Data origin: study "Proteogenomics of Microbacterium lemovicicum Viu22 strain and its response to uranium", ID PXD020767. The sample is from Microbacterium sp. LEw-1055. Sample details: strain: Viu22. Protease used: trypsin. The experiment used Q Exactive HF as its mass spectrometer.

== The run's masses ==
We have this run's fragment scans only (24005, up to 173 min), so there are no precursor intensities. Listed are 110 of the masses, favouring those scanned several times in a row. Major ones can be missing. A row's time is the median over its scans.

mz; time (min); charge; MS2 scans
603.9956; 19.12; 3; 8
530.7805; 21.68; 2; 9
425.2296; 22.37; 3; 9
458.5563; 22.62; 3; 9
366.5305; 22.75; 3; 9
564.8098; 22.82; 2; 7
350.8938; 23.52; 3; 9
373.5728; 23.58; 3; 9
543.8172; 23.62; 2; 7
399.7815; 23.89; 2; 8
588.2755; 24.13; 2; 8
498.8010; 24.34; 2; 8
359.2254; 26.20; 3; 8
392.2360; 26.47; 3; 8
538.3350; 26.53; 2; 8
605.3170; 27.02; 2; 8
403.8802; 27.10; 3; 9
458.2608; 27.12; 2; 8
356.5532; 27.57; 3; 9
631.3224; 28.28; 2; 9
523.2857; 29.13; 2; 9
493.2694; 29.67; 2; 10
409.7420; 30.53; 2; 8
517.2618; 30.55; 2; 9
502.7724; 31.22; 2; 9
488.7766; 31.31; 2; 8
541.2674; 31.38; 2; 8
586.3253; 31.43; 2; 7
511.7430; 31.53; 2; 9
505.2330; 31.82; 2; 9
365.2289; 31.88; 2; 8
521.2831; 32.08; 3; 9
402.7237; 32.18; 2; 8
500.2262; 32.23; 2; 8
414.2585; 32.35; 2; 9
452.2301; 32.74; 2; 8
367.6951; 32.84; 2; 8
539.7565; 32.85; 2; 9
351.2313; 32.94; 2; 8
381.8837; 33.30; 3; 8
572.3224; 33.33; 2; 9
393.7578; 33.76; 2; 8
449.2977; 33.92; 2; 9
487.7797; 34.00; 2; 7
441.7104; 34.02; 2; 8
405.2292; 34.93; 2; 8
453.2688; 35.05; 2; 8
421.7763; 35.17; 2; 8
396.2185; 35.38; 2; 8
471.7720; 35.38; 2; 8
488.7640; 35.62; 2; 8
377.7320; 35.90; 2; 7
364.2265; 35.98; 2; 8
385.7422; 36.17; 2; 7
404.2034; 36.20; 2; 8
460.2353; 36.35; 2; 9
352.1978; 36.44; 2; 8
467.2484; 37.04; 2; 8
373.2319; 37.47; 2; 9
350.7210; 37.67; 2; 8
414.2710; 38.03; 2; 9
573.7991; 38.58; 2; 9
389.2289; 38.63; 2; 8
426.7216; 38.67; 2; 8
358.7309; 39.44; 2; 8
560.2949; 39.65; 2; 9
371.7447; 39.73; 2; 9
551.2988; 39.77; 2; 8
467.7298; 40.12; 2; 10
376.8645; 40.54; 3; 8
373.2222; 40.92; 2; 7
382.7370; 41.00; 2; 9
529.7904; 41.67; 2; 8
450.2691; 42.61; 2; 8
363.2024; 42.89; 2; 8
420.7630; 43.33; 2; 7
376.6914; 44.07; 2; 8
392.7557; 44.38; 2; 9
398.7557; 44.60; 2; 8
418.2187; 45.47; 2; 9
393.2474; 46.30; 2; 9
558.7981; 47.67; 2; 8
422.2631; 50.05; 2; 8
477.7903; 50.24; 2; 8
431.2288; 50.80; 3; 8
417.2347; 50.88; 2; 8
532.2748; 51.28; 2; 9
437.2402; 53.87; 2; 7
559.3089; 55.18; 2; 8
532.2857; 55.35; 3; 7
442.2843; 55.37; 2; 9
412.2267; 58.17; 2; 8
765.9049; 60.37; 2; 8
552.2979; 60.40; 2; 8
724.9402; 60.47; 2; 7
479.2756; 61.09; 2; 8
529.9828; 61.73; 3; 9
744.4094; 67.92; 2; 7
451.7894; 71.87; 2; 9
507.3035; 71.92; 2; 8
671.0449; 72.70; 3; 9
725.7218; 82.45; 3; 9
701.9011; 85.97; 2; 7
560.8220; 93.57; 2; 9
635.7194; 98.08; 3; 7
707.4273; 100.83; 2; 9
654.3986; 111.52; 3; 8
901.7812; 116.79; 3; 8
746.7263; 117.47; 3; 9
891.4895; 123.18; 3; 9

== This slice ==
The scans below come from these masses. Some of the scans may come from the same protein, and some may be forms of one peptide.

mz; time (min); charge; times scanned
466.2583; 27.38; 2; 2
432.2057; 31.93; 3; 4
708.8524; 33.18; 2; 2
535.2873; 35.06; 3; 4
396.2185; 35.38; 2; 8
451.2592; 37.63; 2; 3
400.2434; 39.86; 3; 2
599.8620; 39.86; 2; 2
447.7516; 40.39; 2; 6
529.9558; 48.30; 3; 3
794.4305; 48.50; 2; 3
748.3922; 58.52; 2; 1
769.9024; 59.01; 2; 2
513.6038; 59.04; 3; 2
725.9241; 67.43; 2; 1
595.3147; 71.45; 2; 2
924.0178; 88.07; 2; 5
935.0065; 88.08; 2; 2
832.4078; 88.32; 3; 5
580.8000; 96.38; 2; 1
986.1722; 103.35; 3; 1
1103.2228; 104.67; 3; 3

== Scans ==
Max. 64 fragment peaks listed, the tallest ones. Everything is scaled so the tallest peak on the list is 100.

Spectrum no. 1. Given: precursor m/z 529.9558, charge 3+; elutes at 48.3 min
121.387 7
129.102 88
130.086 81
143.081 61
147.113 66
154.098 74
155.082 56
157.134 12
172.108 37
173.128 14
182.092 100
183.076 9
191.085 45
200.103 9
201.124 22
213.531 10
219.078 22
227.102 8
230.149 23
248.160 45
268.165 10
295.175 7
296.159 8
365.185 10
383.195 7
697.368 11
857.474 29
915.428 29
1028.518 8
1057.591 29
Rank 1: QAISMSINRPEITK (90%)
Fragment assignments: 147.113 [y1] | 248.160 [y2] | 1057.591 [y9] | 200.103 [b2] | 129.102 [y1-H2O] | 130.086 [y1-NH3] | 230.149 [y2-H2O] | 182.092 [b2-H2O] | 183.076 [b2-NH3] | 295.175 [b3-H2O] | 296.159 [b3-NH3] | 383.195 [b4-NH3] | 172.108 [a2] | 173.128 [int(IS-CO)] | 191.085 [int(SM-CO)] | 201.124 [int(IS)] | 219.078 [int(SM)] | 227.102 [int(PE)]

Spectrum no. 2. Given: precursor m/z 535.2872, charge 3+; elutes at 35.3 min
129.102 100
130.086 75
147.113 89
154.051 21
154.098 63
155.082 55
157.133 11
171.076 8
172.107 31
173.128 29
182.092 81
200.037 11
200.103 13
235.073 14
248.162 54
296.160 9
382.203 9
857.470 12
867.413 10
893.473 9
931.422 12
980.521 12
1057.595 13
Against scan 1, this peptide measures about 15.99 Da heavier. The peaks in common include that scan's b2, y1, y2 and y9.
Rank 1: QAISM(ox)SINRPEITK (90%)
Fragment assignments: 147.113 [y1] | 248.162 [y2] | 857.470 [y7] | 1057.595 [y9] | 200.103 [b2] | 129.102 [y1-H2O] | 130.086 [y1-NH3] | 182.092 [b2-H2O] | 296.160 [b3-NH3] | 382.203 [b4-H2O] | 172.107 [a2] | 235.073 [int(SM(ox))]

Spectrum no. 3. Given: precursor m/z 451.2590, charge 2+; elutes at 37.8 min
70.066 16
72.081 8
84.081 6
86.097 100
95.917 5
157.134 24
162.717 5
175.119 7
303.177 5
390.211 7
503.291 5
Rank 1: IADVLSQR (99%)
Fragment assignments: 175.119 [y1] | 303.177 [y2] | 390.211 [y3] | 503.291 [y4] | 157.134 [a2] | 72.081 [imm V] | 86.097 [imm L/I]

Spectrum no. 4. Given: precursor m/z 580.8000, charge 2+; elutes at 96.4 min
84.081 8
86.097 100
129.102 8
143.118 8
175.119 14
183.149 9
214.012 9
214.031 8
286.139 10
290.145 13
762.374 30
Rank 1: GDLLPLFDDR (90%)
Source protein: RNA helicase (RSA3_05070, A0A147F9U4, Microbacterium testaceum)
Fragment assignments: 175.119 [y1] | 290.145 [y2] | 762.374 [y6] | 286.139 [b3] | 86.097 [imm L/I]

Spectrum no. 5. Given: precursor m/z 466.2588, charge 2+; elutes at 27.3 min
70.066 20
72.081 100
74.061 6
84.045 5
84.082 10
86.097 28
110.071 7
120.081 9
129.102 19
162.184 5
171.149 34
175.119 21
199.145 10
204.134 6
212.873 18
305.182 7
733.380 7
Rank 1: VVLDEATGK (90%)
Source protein: SPFH/Band 7/PHB domain protein (NMQ05_09130, A0ACD4BBE4, Microbacterium maritypicum)
Fragment assignments: 204.134 [y2] | 305.182 [y3] | 733.380 [y7] | 199.145 [b2] | 129.102 [y1-H2O] | 171.149 [a2] | 72.081 [imm V] | 74.061 [imm T] | 84.045 [imm E-H2O] | 84.082 [imm K-NH3] | 86.097 [imm L/I]

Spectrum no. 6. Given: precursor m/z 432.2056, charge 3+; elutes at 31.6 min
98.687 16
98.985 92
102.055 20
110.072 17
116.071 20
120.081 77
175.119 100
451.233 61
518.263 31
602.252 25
Rank 1: TDRNDELFER (90%)
Fragment assignments: 175.119 [y1] | 451.233 [y3] | 602.252 [b5] | 102.055 [imm E] | 120.081 [imm F]

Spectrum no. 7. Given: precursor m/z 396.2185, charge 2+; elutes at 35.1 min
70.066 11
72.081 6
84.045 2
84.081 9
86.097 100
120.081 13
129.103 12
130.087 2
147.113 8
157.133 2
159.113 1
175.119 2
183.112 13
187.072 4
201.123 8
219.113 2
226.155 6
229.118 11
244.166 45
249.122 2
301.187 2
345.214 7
Rank 1: LDAFTPK (95%)
Source protein: Peptidase M13 (RSA3_06135, A0A147F9H0, Microbacterium testaceum)
Fragment assignments: 147.113 [y1] | 244.166 [y2] | 345.214 [y3] | 229.118 [b2] | 129.103 [y1-H2O] | 130.087 [y1-NH3] | 226.155 [y2-H2O] | 201.123 [a2] | 187.072 [int(DA)] | 219.113 [int(AF)] | 249.122 [int(FT)] | 70.066 [imm P] | 84.081 [imm K-NH3] | 86.097 [imm L/I] | 120.081 [imm F]

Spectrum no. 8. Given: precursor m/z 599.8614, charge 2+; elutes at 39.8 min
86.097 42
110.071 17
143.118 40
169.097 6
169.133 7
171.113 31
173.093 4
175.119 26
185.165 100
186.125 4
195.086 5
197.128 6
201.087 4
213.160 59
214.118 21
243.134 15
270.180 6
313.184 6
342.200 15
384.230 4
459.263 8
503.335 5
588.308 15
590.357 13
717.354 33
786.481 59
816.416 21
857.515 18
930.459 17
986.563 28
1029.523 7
Rank 1: VLEAPVSLSKR (99%)
Fragment assignments: 175.119 [y1] | 503.335 [y4] | 590.357 [y5] | 786.481 [y7] | 857.515 [y8] | 986.563 [y9] | 213.160 [b2] | 342.200 [b3] | 185.165 [a2] | 169.097 [int(AP)] | 169.133 [int(PV-CO)] | 173.093 [int(EA-CO)] | 197.128 [int(PV)] | 201.087 [int(EA)] | 243.134 [int(LE)] | 86.097 [imm L/I]
Apparently also in the isolation window: AVVNVEEVQGR [z=2] - 171.113 [b2] | 270.180 [b3] | 588.308 [y5] | 717.354 [y6] | 816.416 [y7] | 930.459 [y8]

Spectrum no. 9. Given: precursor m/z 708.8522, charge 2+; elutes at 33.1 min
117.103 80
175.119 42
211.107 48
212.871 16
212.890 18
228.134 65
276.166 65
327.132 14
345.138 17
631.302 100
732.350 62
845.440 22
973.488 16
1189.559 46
Rank 1: VQTDQLTPEETR (99%)
Fragment assignments: 175.119 [y1] | 276.166 [y2] | 631.302 [y5] | 732.350 [y6] | 845.440 [y7] | 973.488 [y8] | 1189.559 [y10] | 228.134 [b2] | 211.107 [b2-NH3] | 327.132 [int(QTD-H2O)] | 345.138 [int(QTD)]

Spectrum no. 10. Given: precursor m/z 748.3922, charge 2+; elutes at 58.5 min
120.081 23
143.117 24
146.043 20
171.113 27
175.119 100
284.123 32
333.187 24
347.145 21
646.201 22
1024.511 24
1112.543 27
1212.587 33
Rank 1: VAITSGEYTQLTGR (90%)
Source protein: RNA helicase (RSA3_05070, A0A147F9U4, Microbacterium testaceum)
Fragment assignments: 175.119 [y1] | 333.187 [y3] | 1024.511 [y9] | 1212.587 [y11] | 171.113 [b2] | 143.117 [a2]

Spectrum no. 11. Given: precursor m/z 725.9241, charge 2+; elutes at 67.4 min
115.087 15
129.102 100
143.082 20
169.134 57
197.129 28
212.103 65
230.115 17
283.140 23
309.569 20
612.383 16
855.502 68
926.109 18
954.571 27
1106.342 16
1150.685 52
Rank 1: AASAPVVGVSPIIGGR (90%)
Fragment assignments: 612.383 [y6] | 855.502 [y9] | 954.571 [y10] | 1150.685 [y12] | 143.082 [b2] | 230.115 [b3] | 212.103 [b3-H2O] | 283.140 [b4-H2O] | 115.087 [a2] | 169.134 [int(PV-CO)] | 197.129 [int(PV)]

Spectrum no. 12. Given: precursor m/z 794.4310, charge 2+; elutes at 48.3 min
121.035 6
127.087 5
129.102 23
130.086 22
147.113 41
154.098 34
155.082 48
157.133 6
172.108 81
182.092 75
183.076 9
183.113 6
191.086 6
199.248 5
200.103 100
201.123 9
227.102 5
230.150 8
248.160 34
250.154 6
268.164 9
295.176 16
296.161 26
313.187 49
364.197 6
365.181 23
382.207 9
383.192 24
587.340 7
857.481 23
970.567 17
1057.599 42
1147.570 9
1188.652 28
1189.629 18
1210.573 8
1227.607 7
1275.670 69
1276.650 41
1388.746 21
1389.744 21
The same neutral mass as scan 1, at another charge and at about the same time. The peaks in common include scan 1's b2, y1, y2 and y9.
Rank 1: QAISMSINRPEITK (99%)
Fragment assignments: 147.113 [y1] | 248.160 [y2] | 587.340 [y5] | 857.481 [y7] | 970.567 [y8] | 1057.599 [y9] | 1188.652 [y10] | 1275.670 [y11] | 1388.746 [y12] | 200.103 [b2] | 313.187 [b3] | 1227.607 [b11] | 129.102 [y1-H2O] | 130.086 [y1-NH3] | 230.150 [y2-H2O] | 182.092 [b2-H2O] | 183.076 [b2-NH3] | 295.176 [b3-H2O] | 296.161 [b3-NH3] | 382.207 [b4-H2O] | 383.192 [b4-NH3] | 172.108 [a2] | 183.113 [int(IS-H2O)] | 201.123 [int(IS)] | 227.102 [int(PE)] | 1389.744 [y12 13C]

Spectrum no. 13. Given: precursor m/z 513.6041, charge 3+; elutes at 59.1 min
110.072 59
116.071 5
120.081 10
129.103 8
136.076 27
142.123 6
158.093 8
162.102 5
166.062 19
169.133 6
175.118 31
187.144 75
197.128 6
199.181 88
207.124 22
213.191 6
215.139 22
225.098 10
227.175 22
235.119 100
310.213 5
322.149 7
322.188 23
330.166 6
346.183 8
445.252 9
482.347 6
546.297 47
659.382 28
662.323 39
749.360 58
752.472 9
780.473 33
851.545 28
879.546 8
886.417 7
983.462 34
Rank 1: LLTIDPHSPNEFR (99%)
Source protein: Peptidase M13 (RSA3_06135, A0A147F9H0, Microbacterium testaceum)
Fragment assignments: 175.118 [y1] | 322.188 [y2] | 662.323 [y5] | 749.360 [y6] | 886.417 [y7] | 983.462 [y8] | 227.175 [b2] | 158.093 [y1-NH3] | 310.213 [b3-H2O] | 199.181 [a2] | 187.144 [int(LT-CO)] | 197.128 [int(LT-H2O)] | 207.124 [int(PH-CO)] | 215.139 [int(LT)] | 225.098 [int(HS)] | 235.119 [int(PH)] | 322.149 [int(PHS)] | 330.166 [int(TID)] | 110.072 [imm H] | 120.081 [imm F]

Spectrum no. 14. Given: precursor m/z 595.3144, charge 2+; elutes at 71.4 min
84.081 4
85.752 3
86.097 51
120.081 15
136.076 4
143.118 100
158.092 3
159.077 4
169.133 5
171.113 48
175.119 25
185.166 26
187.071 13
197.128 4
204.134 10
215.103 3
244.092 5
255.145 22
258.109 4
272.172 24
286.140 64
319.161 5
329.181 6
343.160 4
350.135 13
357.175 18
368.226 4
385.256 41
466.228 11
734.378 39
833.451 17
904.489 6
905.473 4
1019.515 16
Rank 1: AVDAVSFDIPR (99%)
Fragment assignments: 175.119 [y1] | 272.172 [y2] | 385.256 [y3] | 734.378 [y6] | 833.451 [y7] | 904.489 [y8] | 1019.515 [y9] | 171.113 [b2] | 286.140 [b3] | 357.175 [b4] | 158.092 [y1-NH3] | 255.145 [y2-NH3] | 368.226 [y3-NH3] | 143.118 [a2] | 329.181 [a4] | 159.077 [int(DA-CO)] | 187.071 [int(DA)] | 215.103 [int(VD)] | 350.135 [int(SFD)] | 86.097 [imm L/I] | 120.081 [imm F]

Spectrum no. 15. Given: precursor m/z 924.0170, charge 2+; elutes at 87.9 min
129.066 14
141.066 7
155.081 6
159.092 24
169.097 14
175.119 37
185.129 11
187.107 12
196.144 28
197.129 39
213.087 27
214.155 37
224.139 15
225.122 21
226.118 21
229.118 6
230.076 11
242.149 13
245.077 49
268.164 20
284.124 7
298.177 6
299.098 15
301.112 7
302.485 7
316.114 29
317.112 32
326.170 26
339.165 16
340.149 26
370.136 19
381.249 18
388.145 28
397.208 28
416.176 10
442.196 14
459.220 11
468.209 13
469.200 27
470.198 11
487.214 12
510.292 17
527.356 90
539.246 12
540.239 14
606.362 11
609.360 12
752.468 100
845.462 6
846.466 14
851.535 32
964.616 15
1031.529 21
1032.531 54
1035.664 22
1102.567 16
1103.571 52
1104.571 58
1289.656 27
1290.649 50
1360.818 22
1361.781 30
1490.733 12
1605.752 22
Rank 1: VSGGDAPDIAIVPQPGLLK (90%)
Source protein: Sugar ABC transporter substrate-binding protein (DC432_01075, A0A2T7WZ50, Microbacterium testaceum)
Fragment assignments: 527.356 [y5] | 752.468 [y7] | 851.535 [y8] | 964.616 [y9] | 1035.664 [y10] | 1360.818 [y13] | 187.107 [b2] | 416.176 [b5] | 487.214 [b6] | 169.097 [b2-H2O] | 226.118 [b3-H2O] | 469.200 [b6-H2O] | 459.220 [a6] | 230.076 [int(GGD)] | 268.164 [int(PGL)] | 284.124 [int(DAP)] | 301.112 [int(GGDA)] | 326.170 [int(PDI)] | 381.249 [int(AIVP)] | 397.208 [int(APDI)] | 510.292 [int(PDIAI)] | 606.362 [int(PQPGLL)] | 609.360 [int(PDIAIV)]

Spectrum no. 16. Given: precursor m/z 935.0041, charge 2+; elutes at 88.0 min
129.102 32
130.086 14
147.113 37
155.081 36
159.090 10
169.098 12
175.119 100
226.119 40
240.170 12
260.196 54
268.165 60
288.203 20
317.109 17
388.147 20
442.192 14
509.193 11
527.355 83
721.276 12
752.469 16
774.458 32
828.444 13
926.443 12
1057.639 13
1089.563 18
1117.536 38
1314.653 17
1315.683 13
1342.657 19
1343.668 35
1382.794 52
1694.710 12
Rank 1: VSGGDAPDIAIVPQPGLLK + a sodium ion in place of a proton (+21.982 Da) (site open) (40%); or other (60%)
Source protein: Sugar ABC transporter substrate-binding protein (DC432_01075, A0A2T7WZ50, Microbacterium testaceum), if the peptide is right
Fragment assignments: 147.113 [y1] | 260.196 [y2] | 527.355 [y5] | 752.469 [y7] | 1382.794 [y13] | 721.276 [b8] | 1117.536 [b12] | 1342.657 [b14] | 129.102 [y1-H2O] | 130.086 [y1-NH3] | 169.098 [b2-H2O] | 226.119 [b3-H2O] | 155.081 [int(PG)] | 268.165 [int(PGL)] | 317.109 [int(SGGD)]

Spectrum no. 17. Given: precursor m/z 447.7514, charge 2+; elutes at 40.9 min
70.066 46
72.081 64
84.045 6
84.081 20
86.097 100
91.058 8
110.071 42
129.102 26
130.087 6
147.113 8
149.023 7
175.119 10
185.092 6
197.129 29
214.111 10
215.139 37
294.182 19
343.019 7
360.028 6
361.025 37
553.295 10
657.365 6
Rank 1: unidentified

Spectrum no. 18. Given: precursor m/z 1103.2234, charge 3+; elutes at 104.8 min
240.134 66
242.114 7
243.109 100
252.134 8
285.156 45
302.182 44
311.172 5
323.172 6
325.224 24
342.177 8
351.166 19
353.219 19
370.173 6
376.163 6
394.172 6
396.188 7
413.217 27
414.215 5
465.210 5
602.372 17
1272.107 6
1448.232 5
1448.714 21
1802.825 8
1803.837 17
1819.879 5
Rank 1: AVNQPAAIFQSFTIPESFAHFSGEEGTLRR (60%); or other (40%)
Fragment assignments: 602.372 [y5] | 1819.879 [y16] | 1272.107 [y22++] | 1448.232 [y26++] | 285.156 [b3] | 413.217 [b4] | 1802.825 [y16-NH3] | 396.188 [b4-NH3] | 240.134 [int(PAA)] | 342.177 [int(VNQ)] | 353.219 [int(PAAI)] | 1803.837 [y16-NH3 13C]

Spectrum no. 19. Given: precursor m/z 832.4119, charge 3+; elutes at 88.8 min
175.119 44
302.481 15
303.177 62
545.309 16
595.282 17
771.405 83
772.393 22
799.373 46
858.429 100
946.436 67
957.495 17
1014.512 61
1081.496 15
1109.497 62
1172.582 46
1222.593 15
Rank 1: AATHDVGFFYLTGTGVSPELEQR (99%)
Fragment assignments: 175.119 [y1] | 303.177 [y2] | 545.309 [y4] | 771.405 [y6] | 858.429 [y7] | 957.495 [y8] | 1014.512 [y9] | 1172.582 [y11] | 595.282 [b6] | 799.373 [b8] | 946.436 [b9] | 1109.497 [b10] | 1222.593 [b11]

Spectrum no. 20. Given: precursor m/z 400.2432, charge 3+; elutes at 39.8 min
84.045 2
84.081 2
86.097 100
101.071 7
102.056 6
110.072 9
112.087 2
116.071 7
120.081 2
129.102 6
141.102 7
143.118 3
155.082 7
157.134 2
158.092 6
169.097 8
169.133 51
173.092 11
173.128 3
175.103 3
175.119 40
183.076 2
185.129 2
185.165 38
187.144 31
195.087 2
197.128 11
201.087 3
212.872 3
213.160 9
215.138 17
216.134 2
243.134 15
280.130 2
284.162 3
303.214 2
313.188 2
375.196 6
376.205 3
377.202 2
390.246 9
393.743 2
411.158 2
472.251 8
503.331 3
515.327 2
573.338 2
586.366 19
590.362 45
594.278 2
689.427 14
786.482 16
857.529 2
Same neutral mass as scan 8, in a different charge state and at about the same time. The peaks in common include that scan's b2, y1, y4, y5, y7 and y8.
Rank 1: VLEAPVSLSKR (99%)
Fragment assignments: 175.119 [y1] | 303.214 [y2] | 390.246 [y3] | 503.331 [y4] | 590.362 [y5] | 689.427 [y6] | 786.482 [y7] | 393.743 [y7++] | 857.529 [y8] | 213.160 [b2] | 158.092 [y1-NH3] | 573.338 [y5-NH3] | 185.165 [a2] | 141.102 [int(AP-CO)] | 169.097 [int(AP)] | 169.133 [int(PV-CO)] | 173.092 [int(EA-CO)] | 183.076 [int(EA-H2O)] | 197.128 [int(PV)] | 201.087 [int(EA)] | 215.138 [int(LE-CO)] | 216.134 [int(SK)] | 243.134 [int(LE)] | 284.162 [int(PVS)] | 84.045 [imm E-H2O] | 84.081 [imm K-NH3] | 86.097 [imm L/I] | 102.056 [imm E] | 112.087 [imm R-NH3]

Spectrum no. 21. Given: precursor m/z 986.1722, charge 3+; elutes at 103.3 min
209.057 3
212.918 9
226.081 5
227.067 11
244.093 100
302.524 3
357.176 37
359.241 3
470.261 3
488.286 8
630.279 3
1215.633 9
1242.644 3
Rank 1: DQLISDAQTQAASILADAEAKGRDEIAR (60%); or other (40%)
Fragment assignments: 359.241 [y3] | 488.286 [y4] | 1215.633 [y11] | 244.093 [b2] | 357.176 [b3] | 470.261 [b4] | 226.081 [b2-H2O] | 227.067 [b2-NH3]

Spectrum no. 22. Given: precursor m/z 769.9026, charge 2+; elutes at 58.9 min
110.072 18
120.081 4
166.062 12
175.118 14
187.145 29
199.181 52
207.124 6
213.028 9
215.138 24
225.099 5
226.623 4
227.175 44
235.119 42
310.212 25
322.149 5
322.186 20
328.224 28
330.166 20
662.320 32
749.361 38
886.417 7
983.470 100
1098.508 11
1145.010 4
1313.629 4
The same neutral mass as scan 13, at another charge and at about the same time. Shared peaks include that scan's b2, y1, y2, y5, y6, y7 and y8.
Rank 1: LLTIDPHSPNEFR (99%)
Source protein: Peptidase M13 (RSA3_06135, A0A147F9H0, Microbacterium testaceum)
Fragment assignments: 175.118 [y1] | 322.186 [y2] | 662.320 [y5] | 749.361 [y6] | 886.417 [y7] | 983.470 [y8] | 1098.508 [y9] | 227.175 [b2] | 328.224 [b3] | 310.212 [b3-H2O] | 199.181 [a2] | 187.145 [int(LT-CO)] | 207.124 [int(PH-CO)] | 215.138 [int(LT)] | 225.099 [int(HS)] | 235.119 [int(PH)] | 322.149 [int(PHS)] | 330.166 [int(TID)] | 110.072 [imm H] | 120.081 [imm F]

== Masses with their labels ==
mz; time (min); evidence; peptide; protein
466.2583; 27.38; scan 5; VVLDEATGK; SPFH/Band 7/PHB domain protein (A0ACD4BBE4)
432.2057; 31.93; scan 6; TDRNDELFER; -
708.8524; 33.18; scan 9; VQTDQLTPEETR; -
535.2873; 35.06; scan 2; QAISM(ox)SINRPEITK; -
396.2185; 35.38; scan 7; LDAFTPK; Peptidase M13 (A0A147F9H0)
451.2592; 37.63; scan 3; IADVLSQR; -
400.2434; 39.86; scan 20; VLEAPVSLSKR; -
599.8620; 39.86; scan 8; VLEAPVSLSKR; -
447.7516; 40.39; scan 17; no label; -
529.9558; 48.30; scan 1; QAISMSINRPEITK; -
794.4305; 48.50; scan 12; QAISMSINRPEITK; -
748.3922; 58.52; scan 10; VAITSGEYTQLTGR; RNA helicase (A0A147F9U4)
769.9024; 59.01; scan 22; LLTIDPHSPNEFR; Peptidase M13 (A0A147F9H0)
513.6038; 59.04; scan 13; LLTIDPHSPNEFR; Peptidase M13 (A0A147F9H0)
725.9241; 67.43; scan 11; AASAPVVGVSPIIGGR; -
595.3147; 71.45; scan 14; AVDAVSFDIPR; -
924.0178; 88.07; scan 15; VSGGDAPDIAIVPQPGLLK; Sugar ABC transporter substrate-binding protein (A0A2T7WZ50)
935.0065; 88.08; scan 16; VSGGDAPDIAIVPQPGLLK, carrying a sodium ion in place of a proton (+21.982 Da) at an undetermined site (only a guess); Sugar ABC transporter substrate-binding protein (A0A2T7WZ50), if the peptide is right
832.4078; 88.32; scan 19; AATHDVGFFYLTGTGVSPELEQR; -
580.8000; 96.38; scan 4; GDLLPLFDDR; RNA helicase (A0A147F9U4)
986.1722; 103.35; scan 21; DQLISDAQTQAASILADAEAKGRDEIAR (uncertain); -
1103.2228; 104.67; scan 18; AVNQPAAIFQSFTIPESFAHFSGEEGTLRR (uncertain); -

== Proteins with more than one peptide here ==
- Scans 4 and 10: 2 peptides of RNA helicase (RSA3_05070, A0A147F9U4, Microbacterium testaceum). These scans cover residues 219-228 and 433-446 of its 827 residues.
- Scans 7, 13 and 22: 2 peptides of Peptidase M13 (RSA3_06135, A0A147F9H0, Microbacterium testaceum). These scans cover residues 385-391 and 612-624 of its 658 residues.